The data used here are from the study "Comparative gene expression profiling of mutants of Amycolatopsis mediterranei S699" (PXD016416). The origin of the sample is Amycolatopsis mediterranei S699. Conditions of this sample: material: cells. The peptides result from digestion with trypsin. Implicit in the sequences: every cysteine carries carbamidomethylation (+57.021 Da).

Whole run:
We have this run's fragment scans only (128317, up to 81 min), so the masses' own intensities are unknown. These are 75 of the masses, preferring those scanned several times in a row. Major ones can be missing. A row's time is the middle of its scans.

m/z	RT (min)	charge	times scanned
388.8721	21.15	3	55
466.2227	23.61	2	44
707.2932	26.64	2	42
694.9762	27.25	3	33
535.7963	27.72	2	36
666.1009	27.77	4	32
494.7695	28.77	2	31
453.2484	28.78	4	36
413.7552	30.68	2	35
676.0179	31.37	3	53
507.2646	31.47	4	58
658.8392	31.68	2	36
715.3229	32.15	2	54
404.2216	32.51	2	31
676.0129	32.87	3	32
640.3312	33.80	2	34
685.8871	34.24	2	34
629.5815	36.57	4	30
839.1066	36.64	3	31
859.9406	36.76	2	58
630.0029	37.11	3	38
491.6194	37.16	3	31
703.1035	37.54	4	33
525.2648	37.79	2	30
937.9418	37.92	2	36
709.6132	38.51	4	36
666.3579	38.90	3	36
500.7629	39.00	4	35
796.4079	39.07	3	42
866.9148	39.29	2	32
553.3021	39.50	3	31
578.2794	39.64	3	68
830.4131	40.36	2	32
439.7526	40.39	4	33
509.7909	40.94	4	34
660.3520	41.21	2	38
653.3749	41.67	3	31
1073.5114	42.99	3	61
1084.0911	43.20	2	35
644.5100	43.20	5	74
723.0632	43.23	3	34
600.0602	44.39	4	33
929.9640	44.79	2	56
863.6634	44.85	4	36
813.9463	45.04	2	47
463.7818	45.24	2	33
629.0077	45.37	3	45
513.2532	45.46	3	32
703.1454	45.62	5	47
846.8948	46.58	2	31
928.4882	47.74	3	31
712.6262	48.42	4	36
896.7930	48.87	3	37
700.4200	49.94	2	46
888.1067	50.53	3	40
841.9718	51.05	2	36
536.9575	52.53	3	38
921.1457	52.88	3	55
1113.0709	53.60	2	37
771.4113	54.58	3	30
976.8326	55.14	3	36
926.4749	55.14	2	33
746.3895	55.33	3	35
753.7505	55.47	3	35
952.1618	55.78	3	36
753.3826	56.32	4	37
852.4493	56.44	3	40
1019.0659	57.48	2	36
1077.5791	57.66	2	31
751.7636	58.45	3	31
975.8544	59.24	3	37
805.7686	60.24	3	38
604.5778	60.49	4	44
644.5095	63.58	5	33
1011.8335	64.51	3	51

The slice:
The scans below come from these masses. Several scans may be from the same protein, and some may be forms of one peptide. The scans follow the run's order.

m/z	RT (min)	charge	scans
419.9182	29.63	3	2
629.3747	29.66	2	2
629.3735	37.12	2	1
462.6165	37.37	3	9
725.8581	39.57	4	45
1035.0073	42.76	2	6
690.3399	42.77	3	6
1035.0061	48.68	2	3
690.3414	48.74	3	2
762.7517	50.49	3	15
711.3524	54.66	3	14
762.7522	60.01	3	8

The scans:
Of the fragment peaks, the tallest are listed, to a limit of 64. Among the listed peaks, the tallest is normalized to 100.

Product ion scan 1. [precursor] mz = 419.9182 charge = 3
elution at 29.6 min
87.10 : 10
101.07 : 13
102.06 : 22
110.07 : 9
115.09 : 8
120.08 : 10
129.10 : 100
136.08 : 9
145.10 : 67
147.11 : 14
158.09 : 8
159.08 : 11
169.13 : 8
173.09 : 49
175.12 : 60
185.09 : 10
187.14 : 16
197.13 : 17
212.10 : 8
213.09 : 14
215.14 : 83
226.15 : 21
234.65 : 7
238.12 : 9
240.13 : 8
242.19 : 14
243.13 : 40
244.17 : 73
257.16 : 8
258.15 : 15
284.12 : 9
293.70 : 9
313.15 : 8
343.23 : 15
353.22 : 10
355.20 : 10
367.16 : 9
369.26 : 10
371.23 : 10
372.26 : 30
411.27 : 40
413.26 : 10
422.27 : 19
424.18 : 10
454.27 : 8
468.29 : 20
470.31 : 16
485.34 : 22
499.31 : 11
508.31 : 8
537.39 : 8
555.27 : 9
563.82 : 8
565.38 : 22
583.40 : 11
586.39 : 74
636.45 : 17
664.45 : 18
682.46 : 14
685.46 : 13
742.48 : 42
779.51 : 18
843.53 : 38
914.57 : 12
Matched peaks: [(102.06, "imm(E)"), (129.10, "y1-H2O"), (147.11, "y1"), (215.14, "a2"), (226.15, "y2-H2O"), (240.13, "TGV-H2O internal"), (243.13, "b2"), (244.17, "y2"), (258.15, "TGV internal"), (293.70, "y5^2+"), (343.23, "y6^2+"), (372.26, "y3"), (413.26, "y8-H2O^2+"), (422.27, "y8^2+"), (485.34, "y4"), (499.31, "y10-H2O^2+"), (508.31, "y10^2+"), (555.27, "b6-H2O"), (563.82, "y11-H2O^2+"), (586.39, "y5"), (685.46, "y6"), (742.48, "y7"), (843.53, "y8"), (914.57, "y9")]
Best match: IETATGVTLKPK, 0.99
From: Molybdate ABC transporter periplasmic protein (RAM_43695, A0A9R0P6G8)

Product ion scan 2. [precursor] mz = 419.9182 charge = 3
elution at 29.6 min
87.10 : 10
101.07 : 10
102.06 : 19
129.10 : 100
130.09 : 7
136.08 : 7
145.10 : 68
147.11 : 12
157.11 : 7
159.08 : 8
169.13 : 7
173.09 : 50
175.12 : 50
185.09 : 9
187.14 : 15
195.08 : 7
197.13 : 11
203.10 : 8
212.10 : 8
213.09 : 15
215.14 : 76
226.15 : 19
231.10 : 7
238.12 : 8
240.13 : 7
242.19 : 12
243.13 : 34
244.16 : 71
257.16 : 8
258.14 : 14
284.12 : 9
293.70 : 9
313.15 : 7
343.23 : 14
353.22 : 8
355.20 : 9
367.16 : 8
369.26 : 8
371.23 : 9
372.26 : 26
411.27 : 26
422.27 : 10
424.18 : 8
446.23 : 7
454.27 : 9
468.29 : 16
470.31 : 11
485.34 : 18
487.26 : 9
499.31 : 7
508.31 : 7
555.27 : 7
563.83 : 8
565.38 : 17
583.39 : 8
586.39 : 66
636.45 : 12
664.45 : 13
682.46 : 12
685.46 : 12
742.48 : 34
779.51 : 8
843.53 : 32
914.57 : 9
Same precursor as scan 1 and at about the same time. The peaks in common include scan 1's y5^2+, y6, y6^2+, y7, y8, y8^2+, y9 and y10^2+.
Matched peaks: [(102.06, "imm(E)"), (129.10, "y1-H2O"), (130.09, "y1-NH3"), (147.11, "y1"), (215.14, "a2"), (226.15, "y2-H2O"), (240.13, "TGV-H2O internal"), (243.13, "b2"), (244.16, "y2"), (258.14, "TGV internal"), (293.70, "y5^2+"), (343.23, "y6^2+"), (371.23, "GVTL internal"), (372.26, "y3"), (422.27, "y8^2+"), (485.34, "y4"), (499.31, "y10-H2O^2+"), (508.31, "y10^2+"), (563.83, "y11-H2O^2+"), (586.39, "y5"), (685.46, "y6"), (742.48, "y7"), (843.53, "y8"), (914.57, "y9")]
Best match: IETATGVTLKPK, 0.99
From: Molybdate ABC transporter periplasmic protein (RAM_43695, A0A9R0P6G8)

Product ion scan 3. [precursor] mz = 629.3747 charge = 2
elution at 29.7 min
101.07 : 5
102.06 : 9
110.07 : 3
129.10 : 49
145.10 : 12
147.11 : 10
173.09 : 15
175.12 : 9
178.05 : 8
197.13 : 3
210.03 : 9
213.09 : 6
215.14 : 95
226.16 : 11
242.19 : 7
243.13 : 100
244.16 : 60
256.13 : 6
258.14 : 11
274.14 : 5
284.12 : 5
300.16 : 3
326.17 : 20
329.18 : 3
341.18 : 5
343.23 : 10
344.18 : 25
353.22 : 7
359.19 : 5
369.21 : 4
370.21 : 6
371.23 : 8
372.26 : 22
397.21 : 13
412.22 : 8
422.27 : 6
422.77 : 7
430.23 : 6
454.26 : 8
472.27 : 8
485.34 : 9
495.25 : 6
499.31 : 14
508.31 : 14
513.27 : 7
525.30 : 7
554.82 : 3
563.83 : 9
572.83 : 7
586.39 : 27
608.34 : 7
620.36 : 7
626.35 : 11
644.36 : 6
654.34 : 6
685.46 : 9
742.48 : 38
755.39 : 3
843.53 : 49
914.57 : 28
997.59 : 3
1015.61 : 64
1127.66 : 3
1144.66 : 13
Same neutral mass as scan 1, in a different charge state and at about the same time. The peaks in common include that scan's y5, y6, y6^2+, y7, y8, y8^2+, y9 and y10^2+.
Matched peaks: [(102.06, "imm(E)"), (129.10, "y1-H2O"), (145.10, "TA-CO internal"), (147.11, "y1"), (173.09, "TA internal"), (215.14, "a2"), (226.16, "y2-H2O"), (242.19, "LK internal"), (243.13, "b2"), (244.16, "y2"), (256.13, "TAT-H2O internal"), (258.14, "TGV internal"), (274.14, "TAT internal"), (326.17, "b3-H2O"), (329.18, "ATGV internal"), (343.23, "y6^2+"), (344.18, "b3"), (359.19, "TGVT internal"), (371.23, "GVTL internal"), (372.26, "y3"), (397.21, "b4-H2O"), (422.27, "y8^2+"), (485.34, "y4"), (499.31, "y10-H2O^2+"), (508.31, "y10^2+"), (563.83, "y11-H2O^2+"), (572.83, "y11^2+"), (586.39, "y5"), (620.36, "parent-H2O^2+"), (654.34, "b7-H2O"), (685.46, "y6"), (742.48, "y7"), (755.39, "b8-H2O"), (843.53, "y8"), (914.57, "y9"), (997.59, "y10-H2O"), (1015.61, "y10"), (1144.66, "y11")]
Best match: IETATGVTLKPK, 0.99
From: Molybdate ABC transporter periplasmic protein (RAM_43695, A0A9R0P6G8)

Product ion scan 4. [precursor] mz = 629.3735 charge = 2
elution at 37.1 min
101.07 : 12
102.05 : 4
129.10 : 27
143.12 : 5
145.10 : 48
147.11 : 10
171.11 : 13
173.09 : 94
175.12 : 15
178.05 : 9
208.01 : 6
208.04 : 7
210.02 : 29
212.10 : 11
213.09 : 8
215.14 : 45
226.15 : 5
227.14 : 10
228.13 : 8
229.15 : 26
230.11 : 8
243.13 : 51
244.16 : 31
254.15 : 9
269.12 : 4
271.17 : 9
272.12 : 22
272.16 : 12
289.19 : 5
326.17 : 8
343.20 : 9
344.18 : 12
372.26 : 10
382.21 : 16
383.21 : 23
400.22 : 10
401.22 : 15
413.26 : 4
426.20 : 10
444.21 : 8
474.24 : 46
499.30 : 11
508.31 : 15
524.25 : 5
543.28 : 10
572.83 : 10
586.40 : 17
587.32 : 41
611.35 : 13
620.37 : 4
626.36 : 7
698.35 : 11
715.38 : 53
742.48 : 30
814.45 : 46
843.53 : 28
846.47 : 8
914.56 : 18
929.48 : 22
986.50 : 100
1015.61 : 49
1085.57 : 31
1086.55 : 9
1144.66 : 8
The same neutral mass as scan 1, in a different charge state, but 7 min later. The peaks in common include scan 1's y1, y2, y3, y5, y7, y8, y9 and y10^2+.
Matched peaks: [(102.05, "imm(E)"), (129.10, "y1-H2O"), (147.11, "y1"), (212.10, "ATG-H2O internal"), (215.14, "a2"), (226.15, "y2-H2O"), (227.14, "y2-NH3"), (230.11, "ATG internal"), (243.13, "b2"), (244.16, "y2"), (326.17, "b3-H2O"), (344.18, "b3"), (372.26, "y3"), (413.26, "y8-H2O^2+"), (499.30, "y10-H2O^2+"), (508.31, "y10^2+"), (572.83, "y11^2+"), (586.40, "y5"), (620.37, "parent-H2O^2+"), (742.48, "y7"), (843.53, "y8"), (914.56, "y9"), (1015.61, "y10"), (1144.66, "y11")]
Best match: IETATGVTLKPK, 0.99
From: Molybdate ABC transporter periplasmic protein (RAM_43695, A0A9R0P6G8)
Apparently also in the isolation window: TAVGDVQLGNQR [z=2] - b2 173.09, y1 175.12, b3 272.16, b5 444.21, y4 474.24, y5 587.32, y6 715.38, y7 814.45, y8 929.48, y9 986.50, y10 1085.57

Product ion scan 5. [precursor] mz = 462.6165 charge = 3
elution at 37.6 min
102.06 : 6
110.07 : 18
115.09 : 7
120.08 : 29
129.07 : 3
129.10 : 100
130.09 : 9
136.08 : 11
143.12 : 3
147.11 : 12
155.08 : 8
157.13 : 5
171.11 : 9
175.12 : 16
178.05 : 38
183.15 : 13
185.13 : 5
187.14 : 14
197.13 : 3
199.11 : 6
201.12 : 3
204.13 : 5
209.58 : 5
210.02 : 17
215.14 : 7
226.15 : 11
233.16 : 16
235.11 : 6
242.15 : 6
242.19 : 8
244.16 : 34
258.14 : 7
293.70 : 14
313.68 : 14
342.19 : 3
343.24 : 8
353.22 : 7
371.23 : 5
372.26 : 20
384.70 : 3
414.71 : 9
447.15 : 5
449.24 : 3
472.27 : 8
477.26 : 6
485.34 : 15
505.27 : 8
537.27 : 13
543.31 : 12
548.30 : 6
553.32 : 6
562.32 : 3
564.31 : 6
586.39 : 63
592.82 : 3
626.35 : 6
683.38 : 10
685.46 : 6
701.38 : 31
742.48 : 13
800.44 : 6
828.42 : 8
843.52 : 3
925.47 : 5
Compared with scan 3, this peptide measures about 128.09 Da heavier. The peaks in common include scan 3's y2, y3, y4, y5, y6, y6^2+, y7 and y8. Shifted by that mass: that scan's b2 to 371.23 (b3 here), b3 to 472.27 (b4 here).
Matched peaks: [(102.06, "imm(E)"), (129.10, "y1-H2O"), (130.09, "y1-NH3"), (147.11, "y1"), (187.14, "TL-CO internal"), (197.13, "TL-H2O internal"), (201.12, "VT internal"), (215.14, "TL internal"), (226.15, "y2-H2O"), (242.19, "b2"), (244.16, "y2"), (258.14, "TGV internal"), (293.70, "y5^2+"), (313.68, "b6-H2O^2+"), (342.19, "b7-H2O^2+"), (343.24, "y6^2+"), (353.22, "b3-H2O"), (371.23, "b3"), (372.26, "y3"), (472.27, "b4"), (485.34, "y4"), (543.31, "b5"), (564.31, "y11-NH3^2+"), (586.39, "y5"), (626.35, "b6-H2O"), (683.38, "b7-H2O"), (685.46, "y6"), (701.38, "b7"), (742.48, "y7"), (800.44, "b8"), (843.52, "y8")]
Best match: KIETATGVTLKPK, 0.99
From: Molybdate ABC transporter periplasmic protein (RAM_43695, A0A9R0P6G8)

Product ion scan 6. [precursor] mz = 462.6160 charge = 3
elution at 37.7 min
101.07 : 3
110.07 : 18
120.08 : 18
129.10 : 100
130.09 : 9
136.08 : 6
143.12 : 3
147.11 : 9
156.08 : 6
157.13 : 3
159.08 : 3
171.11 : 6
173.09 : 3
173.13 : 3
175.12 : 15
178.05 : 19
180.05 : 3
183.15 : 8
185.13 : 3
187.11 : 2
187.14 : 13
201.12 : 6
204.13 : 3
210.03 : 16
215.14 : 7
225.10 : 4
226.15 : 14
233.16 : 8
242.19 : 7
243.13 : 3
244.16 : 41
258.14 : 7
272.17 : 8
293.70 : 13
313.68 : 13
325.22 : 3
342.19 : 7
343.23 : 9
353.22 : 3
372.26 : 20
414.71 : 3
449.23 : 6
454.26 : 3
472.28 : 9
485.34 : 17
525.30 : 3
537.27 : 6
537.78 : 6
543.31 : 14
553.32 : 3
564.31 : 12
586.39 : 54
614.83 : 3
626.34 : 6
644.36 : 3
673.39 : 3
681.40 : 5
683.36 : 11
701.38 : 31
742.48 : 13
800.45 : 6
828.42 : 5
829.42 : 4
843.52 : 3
The same precursor as scan 5 and at about the same time. Shared peaks include scan 5's y2, y3, y4, y5, y5^2+, y6^2+, y7 and y8.
Matched peaks: [(129.10, "y1-H2O"), (130.09, "y1-NH3"), (147.11, "y1"), (159.08, "TG internal"), (173.09, "TA internal"), (173.13, "VT-CO internal"), (187.14, "TL-CO internal"), (201.12, "VT internal"), (215.14, "TL internal"), (226.15, "y2-H2O"), (242.19, "b2"), (243.13, "IE internal"), (244.16, "y2"), (258.14, "TGV internal"), (293.70, "y5^2+"), (313.68, "b6-H2O^2+"), (342.19, "b7-H2O^2+"), (343.23, "y6^2+"), (353.22, "b3-H2O"), (372.26, "y3"), (454.26, "b4-H2O"), (472.28, "b4"), (485.34, "y4"), (525.30, "b5-H2O"), (543.31, "b5"), (586.39, "y5"), (626.34, "b6-H2O"), (644.36, "b6"), (673.39, "a7"), (683.36, "b7-H2O"), (701.38, "b7"), (742.48, "y7"), (800.45, "b8"), (843.52, "y8")]
Best match: KIETATGVTLKPK, 0.99
From: Molybdate ABC transporter periplasmic protein (RAM_43695, A0A9R0P6G8)

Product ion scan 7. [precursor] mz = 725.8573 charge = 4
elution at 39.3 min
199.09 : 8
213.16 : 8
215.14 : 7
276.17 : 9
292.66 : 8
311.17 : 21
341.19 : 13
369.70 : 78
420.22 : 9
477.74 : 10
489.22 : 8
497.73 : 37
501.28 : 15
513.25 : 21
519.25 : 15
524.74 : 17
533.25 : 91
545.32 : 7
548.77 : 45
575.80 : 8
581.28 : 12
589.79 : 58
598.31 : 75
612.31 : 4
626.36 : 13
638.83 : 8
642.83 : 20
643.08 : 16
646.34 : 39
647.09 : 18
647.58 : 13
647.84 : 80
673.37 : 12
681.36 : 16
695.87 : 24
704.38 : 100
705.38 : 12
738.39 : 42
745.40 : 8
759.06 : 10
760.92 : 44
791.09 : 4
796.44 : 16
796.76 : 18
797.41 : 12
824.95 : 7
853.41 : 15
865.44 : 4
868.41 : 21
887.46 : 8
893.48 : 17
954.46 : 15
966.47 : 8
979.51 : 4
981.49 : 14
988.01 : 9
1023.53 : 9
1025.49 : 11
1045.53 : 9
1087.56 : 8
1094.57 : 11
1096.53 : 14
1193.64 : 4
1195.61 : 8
Matched peaks: none
Best match: no peptide assigned

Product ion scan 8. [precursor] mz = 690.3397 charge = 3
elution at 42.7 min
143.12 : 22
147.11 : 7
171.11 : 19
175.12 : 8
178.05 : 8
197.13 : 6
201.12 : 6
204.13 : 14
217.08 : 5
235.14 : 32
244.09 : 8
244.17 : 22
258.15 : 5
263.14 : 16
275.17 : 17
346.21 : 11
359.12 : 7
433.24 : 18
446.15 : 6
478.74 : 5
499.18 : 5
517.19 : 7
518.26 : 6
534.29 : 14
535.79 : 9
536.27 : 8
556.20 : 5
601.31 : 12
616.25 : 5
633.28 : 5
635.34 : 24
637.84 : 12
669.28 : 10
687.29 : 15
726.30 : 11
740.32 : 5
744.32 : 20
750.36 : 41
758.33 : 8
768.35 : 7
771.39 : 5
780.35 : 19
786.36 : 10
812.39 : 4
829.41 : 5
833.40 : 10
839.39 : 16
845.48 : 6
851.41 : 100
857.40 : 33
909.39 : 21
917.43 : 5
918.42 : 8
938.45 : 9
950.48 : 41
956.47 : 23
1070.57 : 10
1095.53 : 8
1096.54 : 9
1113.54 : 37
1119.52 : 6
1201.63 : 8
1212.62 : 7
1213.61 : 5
Matched peaks: [(143.12, "a2"), (147.11, "y1"), (171.11, "b2"), (201.12, "VT internal"), (204.13, "y2"), (217.08, "TD internal"), (235.14, "VY-CO internal"), (244.09, "GDA internal"), (258.15, "b3"), (263.14, "VY internal"), (275.17, "y3"), (346.21, "y4"), (359.12, "GDAD internal"), (433.24, "y5"), (534.29, "y6"), (616.25, "b7"), (635.34, "y7"), (669.28, "b8-H2O"), (687.29, "b8"), (726.30, "b9-H2O"), (744.32, "b9"), (750.36, "y8"), (829.41, "a10"), (833.40, "y9-H2O"), (839.39, "b10-H2O"), (851.41, "y9"), (857.40, "b10"), (938.45, "b11-H2O"), (950.48, "y10"), (956.47, "b11"), (1095.53, "y11-H2O"), (1113.54, "y11"), (1119.52, "b12"), (1212.62, "y12")]
Best match: VASGDADAGLVYVTDTTSAAGK, 0.99
From: Molybdate ABC transporter periplasmic protein (RAM_43695, A0A9R0P6G8)

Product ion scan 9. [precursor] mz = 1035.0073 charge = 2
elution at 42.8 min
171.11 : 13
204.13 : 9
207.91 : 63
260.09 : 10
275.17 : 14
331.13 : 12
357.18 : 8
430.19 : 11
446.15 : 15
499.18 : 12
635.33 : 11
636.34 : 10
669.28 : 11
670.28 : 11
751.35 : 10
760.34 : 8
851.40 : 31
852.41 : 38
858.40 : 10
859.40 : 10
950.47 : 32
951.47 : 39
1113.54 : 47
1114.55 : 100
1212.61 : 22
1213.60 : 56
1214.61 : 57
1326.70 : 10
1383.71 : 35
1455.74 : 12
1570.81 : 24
The same neutral mass as scan 8, in a different charge state and at about the same time. Shared peaks include that scan's b2, y2, y3, y7, y9, y10, y11 and y12.
Matched peaks: [(171.11, "b2"), (204.13, "y2"), (260.09, "SGD internal"), (275.17, "y3"), (331.13, "ASGD internal"), (357.18, "DAGL internal"), (430.19, "b5"), (635.33, "y7"), (669.28, "b8-H2O"), (851.40, "y9"), (950.47, "y10"), (1113.54, "y11"), (1212.61, "y12")]
Best match: VASGDADAGLVYVTDTTSAAGK, 0.90
From: Molybdate ABC transporter periplasmic protein (RAM_43695, A0A9R0P6G8)

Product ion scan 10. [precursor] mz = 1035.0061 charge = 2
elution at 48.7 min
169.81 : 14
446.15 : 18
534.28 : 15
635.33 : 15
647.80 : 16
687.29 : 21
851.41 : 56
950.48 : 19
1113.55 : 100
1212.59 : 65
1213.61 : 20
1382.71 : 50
The same neutral mass as scan 8, in a different charge state, but 6 min later. The peaks in common include scan 8's b8, y6, y7, y9, y10 and y11.
Matched peaks: [(534.28, "y6"), (635.33, "y7"), (687.29, "b8"), (851.41, "y9"), (950.48, "y10"), (1113.55, "y11"), (1212.59, "y12"), (1382.71, "y14")]
Best match: VASGDADAGLVYVTDTTSAAGK, 0.90
From: Molybdate ABC transporter periplasmic protein (RAM_43695, A0A9R0P6G8)

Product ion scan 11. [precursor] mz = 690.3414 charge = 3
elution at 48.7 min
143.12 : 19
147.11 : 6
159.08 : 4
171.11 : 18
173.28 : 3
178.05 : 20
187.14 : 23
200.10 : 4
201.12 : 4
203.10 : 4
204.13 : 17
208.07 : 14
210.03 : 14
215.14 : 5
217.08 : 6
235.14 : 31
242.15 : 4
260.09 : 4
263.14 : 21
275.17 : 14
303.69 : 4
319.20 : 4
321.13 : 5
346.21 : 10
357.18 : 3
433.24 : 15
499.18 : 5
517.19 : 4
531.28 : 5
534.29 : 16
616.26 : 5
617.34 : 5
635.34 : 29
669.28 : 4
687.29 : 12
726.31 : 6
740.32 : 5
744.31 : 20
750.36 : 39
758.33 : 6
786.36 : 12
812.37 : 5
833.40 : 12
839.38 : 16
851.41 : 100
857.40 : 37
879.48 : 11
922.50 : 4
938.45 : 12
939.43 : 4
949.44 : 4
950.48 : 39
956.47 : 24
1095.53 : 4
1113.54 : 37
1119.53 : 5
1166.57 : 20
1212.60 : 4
The same neutral mass as scan 9, at another charge, but 6 min later. Recurring here: that scan's b2, y2, y3, y7, y9, y10, y11 and y12.
Matched peaks: [(143.12, "a2"), (147.11, "y1"), (159.08, "AS internal"), (171.11, "b2"), (200.10, "AAG internal"), (201.12, "VT internal"), (203.10, "TT internal"), (204.13, "y2"), (217.08, "TD internal"), (235.14, "VY-CO internal"), (242.15, "AGL internal"), (260.09, "SGD internal"), (263.14, "VY internal"), (275.17, "y3"), (346.21, "y4"), (357.18, "DAGL internal"), (433.24, "y5"), (534.29, "y6"), (616.26, "b7"), (635.34, "y7"), (669.28, "b8-H2O"), (687.29, "b8"), (726.31, "b9-H2O"), (750.36, "y8"), (833.40, "y9-H2O"), (839.38, "b10-H2O"), (851.41, "y9"), (857.40, "b10"), (938.45, "b11-H2O"), (950.48, "y10"), (956.47, "b11"), (1095.53, "y11-H2O"), (1113.54, "y11"), (1119.53, "b12"), (1212.60, "y12")]
Best match: VASGDADAGLVYVTDTTSAAGK, 0.99
From: Molybdate ABC transporter periplasmic protein (RAM_43695, A0A9R0P6G8)

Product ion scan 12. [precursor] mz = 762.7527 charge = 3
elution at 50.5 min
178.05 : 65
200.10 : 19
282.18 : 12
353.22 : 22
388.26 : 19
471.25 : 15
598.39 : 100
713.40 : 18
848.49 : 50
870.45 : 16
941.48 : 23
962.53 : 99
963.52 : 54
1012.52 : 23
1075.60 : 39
Matched peaks: [(200.10, "AQ internal"), (282.18, "PIA internal"), (353.22, "PIAA internal"), (388.26, "y4"), (471.25, "b9^2+"), (598.39, "y6"), (848.49, "y8"), (870.45, "b8"), (941.48, "b9"), (962.53, "y9"), (963.52, "y19-H2O^2+"), (1012.52, "b10"), (1075.60, "y10")]
Best match: VDKVDLAEAAQAINSYPIAAVK, 0.90
From: Molybdate ABC transporter periplasmic protein (RAM_43695, A0A9R0P6G8)

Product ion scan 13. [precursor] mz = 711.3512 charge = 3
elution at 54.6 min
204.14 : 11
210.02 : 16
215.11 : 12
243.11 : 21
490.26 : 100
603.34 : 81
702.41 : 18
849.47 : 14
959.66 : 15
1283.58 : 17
Matched peaks: [(204.14, "y2"), (215.11, "a3"), (243.11, "b3"), (490.26, "y5"), (603.34, "y6"), (702.41, "y7"), (849.47, "y8"), (1283.58, "b12")]
Best match: GGQADLAHQFEEFVLGTQGK, 0.90
From: Molybdate ABC transporter periplasmic protein (RAM_43695, A0A9R0P6G8)

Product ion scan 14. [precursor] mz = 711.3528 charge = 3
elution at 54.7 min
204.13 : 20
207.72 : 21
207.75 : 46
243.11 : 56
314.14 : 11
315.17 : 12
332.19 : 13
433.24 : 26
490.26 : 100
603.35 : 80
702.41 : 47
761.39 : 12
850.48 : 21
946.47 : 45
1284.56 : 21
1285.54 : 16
Same precursor as scan 13 and at about the same time. Shared peaks include that scan's b3, y2, y5, y6 and y7.
Matched peaks: [(204.13, "y2"), (243.11, "b3"), (314.14, "b4"), (315.17, "y3-NH3"), (332.19, "y3"), (433.24, "y4"), (490.26, "y5"), (603.35, "y6"), (702.41, "y7")]
Best match: GGQADLAHQFEEFVLGTQGK, 0.90
From: Molybdate ABC transporter periplasmic protein (RAM_43695, A0A9R0P6G8)

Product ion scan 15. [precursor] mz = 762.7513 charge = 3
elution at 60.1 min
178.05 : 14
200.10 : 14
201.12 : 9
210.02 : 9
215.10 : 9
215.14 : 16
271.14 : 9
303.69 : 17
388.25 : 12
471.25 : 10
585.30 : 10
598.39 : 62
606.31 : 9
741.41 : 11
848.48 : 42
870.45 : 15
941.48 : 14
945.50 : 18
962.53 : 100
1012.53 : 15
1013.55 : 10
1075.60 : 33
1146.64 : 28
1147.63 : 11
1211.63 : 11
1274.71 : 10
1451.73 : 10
The same precursor as scan 12, but 10 min later. Recurring here: that scan's b9, b9^2+, b10, y4, y6, y8, y9 and y10.
Matched peaks: [(200.10, "AQ internal"), (215.10, "b2"), (271.14, "AAQ internal"), (388.25, "y4"), (471.25, "b9^2+"), (598.39, "y6"), (606.31, "b12^2+"), (741.41, "b7"), (848.48, "y8"), (870.45, "b8"), (941.48, "b9"), (945.50, "y9-NH3"), (962.53, "y9"), (1012.53, "b10"), (1075.60, "y10"), (1146.64, "y11"), (1211.63, "b12"), (1274.71, "y12")]
Best match: VDKVDLAEAAQAINSYPIAAVK, 0.99
From: Molybdate ABC transporter periplasmic protein (RAM_43695, A0A9R0P6G8)

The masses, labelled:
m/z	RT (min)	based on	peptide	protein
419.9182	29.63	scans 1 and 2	IETATGVTLKPK	Molybdate ABC transporter periplasmic protein (A0A9R0P6G8)
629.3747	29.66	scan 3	IETATGVTLKPK	Molybdate ABC transporter periplasmic protein (A0A9R0P6G8)
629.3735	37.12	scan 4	IETATGVTLKPK	Molybdate ABC transporter periplasmic protein (A0A9R0P6G8)
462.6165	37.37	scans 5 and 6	KIETATGVTLKPK	Molybdate ABC transporter periplasmic protein (A0A9R0P6G8)
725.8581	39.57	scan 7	unassigned	-
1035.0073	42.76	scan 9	VASGDADAGLVYVTDTTSAAGK	Molybdate ABC transporter periplasmic protein (A0A9R0P6G8)
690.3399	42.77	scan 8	VASGDADAGLVYVTDTTSAAGK	Molybdate ABC transporter periplasmic protein (A0A9R0P6G8)
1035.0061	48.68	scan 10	VASGDADAGLVYVTDTTSAAGK	Molybdate ABC transporter periplasmic protein (A0A9R0P6G8)
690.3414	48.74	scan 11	VASGDADAGLVYVTDTTSAAGK	Molybdate ABC transporter periplasmic protein (A0A9R0P6G8)
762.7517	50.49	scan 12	VDKVDLAEAAQAINSYPIAAVK	Molybdate ABC transporter periplasmic protein (A0A9R0P6G8)
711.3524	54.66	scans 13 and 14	GGQADLAHQFEEFVLGTQGK	Molybdate ABC transporter periplasmic protein (A0A9R0P6G8)
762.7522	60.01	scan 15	VDKVDLAEAAQAINSYPIAAVK	Molybdate ABC transporter periplasmic protein (A0A9R0P6G8)

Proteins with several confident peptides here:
- Scans 1, 2, 3, 4, 5, 6, 8, 9, 10, 11, 12, 13, 14 and 15: 5 peptides of Molybdate ABC transporter periplasmic protein (RAM_43695, A0A9R0P6G8). These scans cover residues 168-180 and 193-256 of its 268 residues.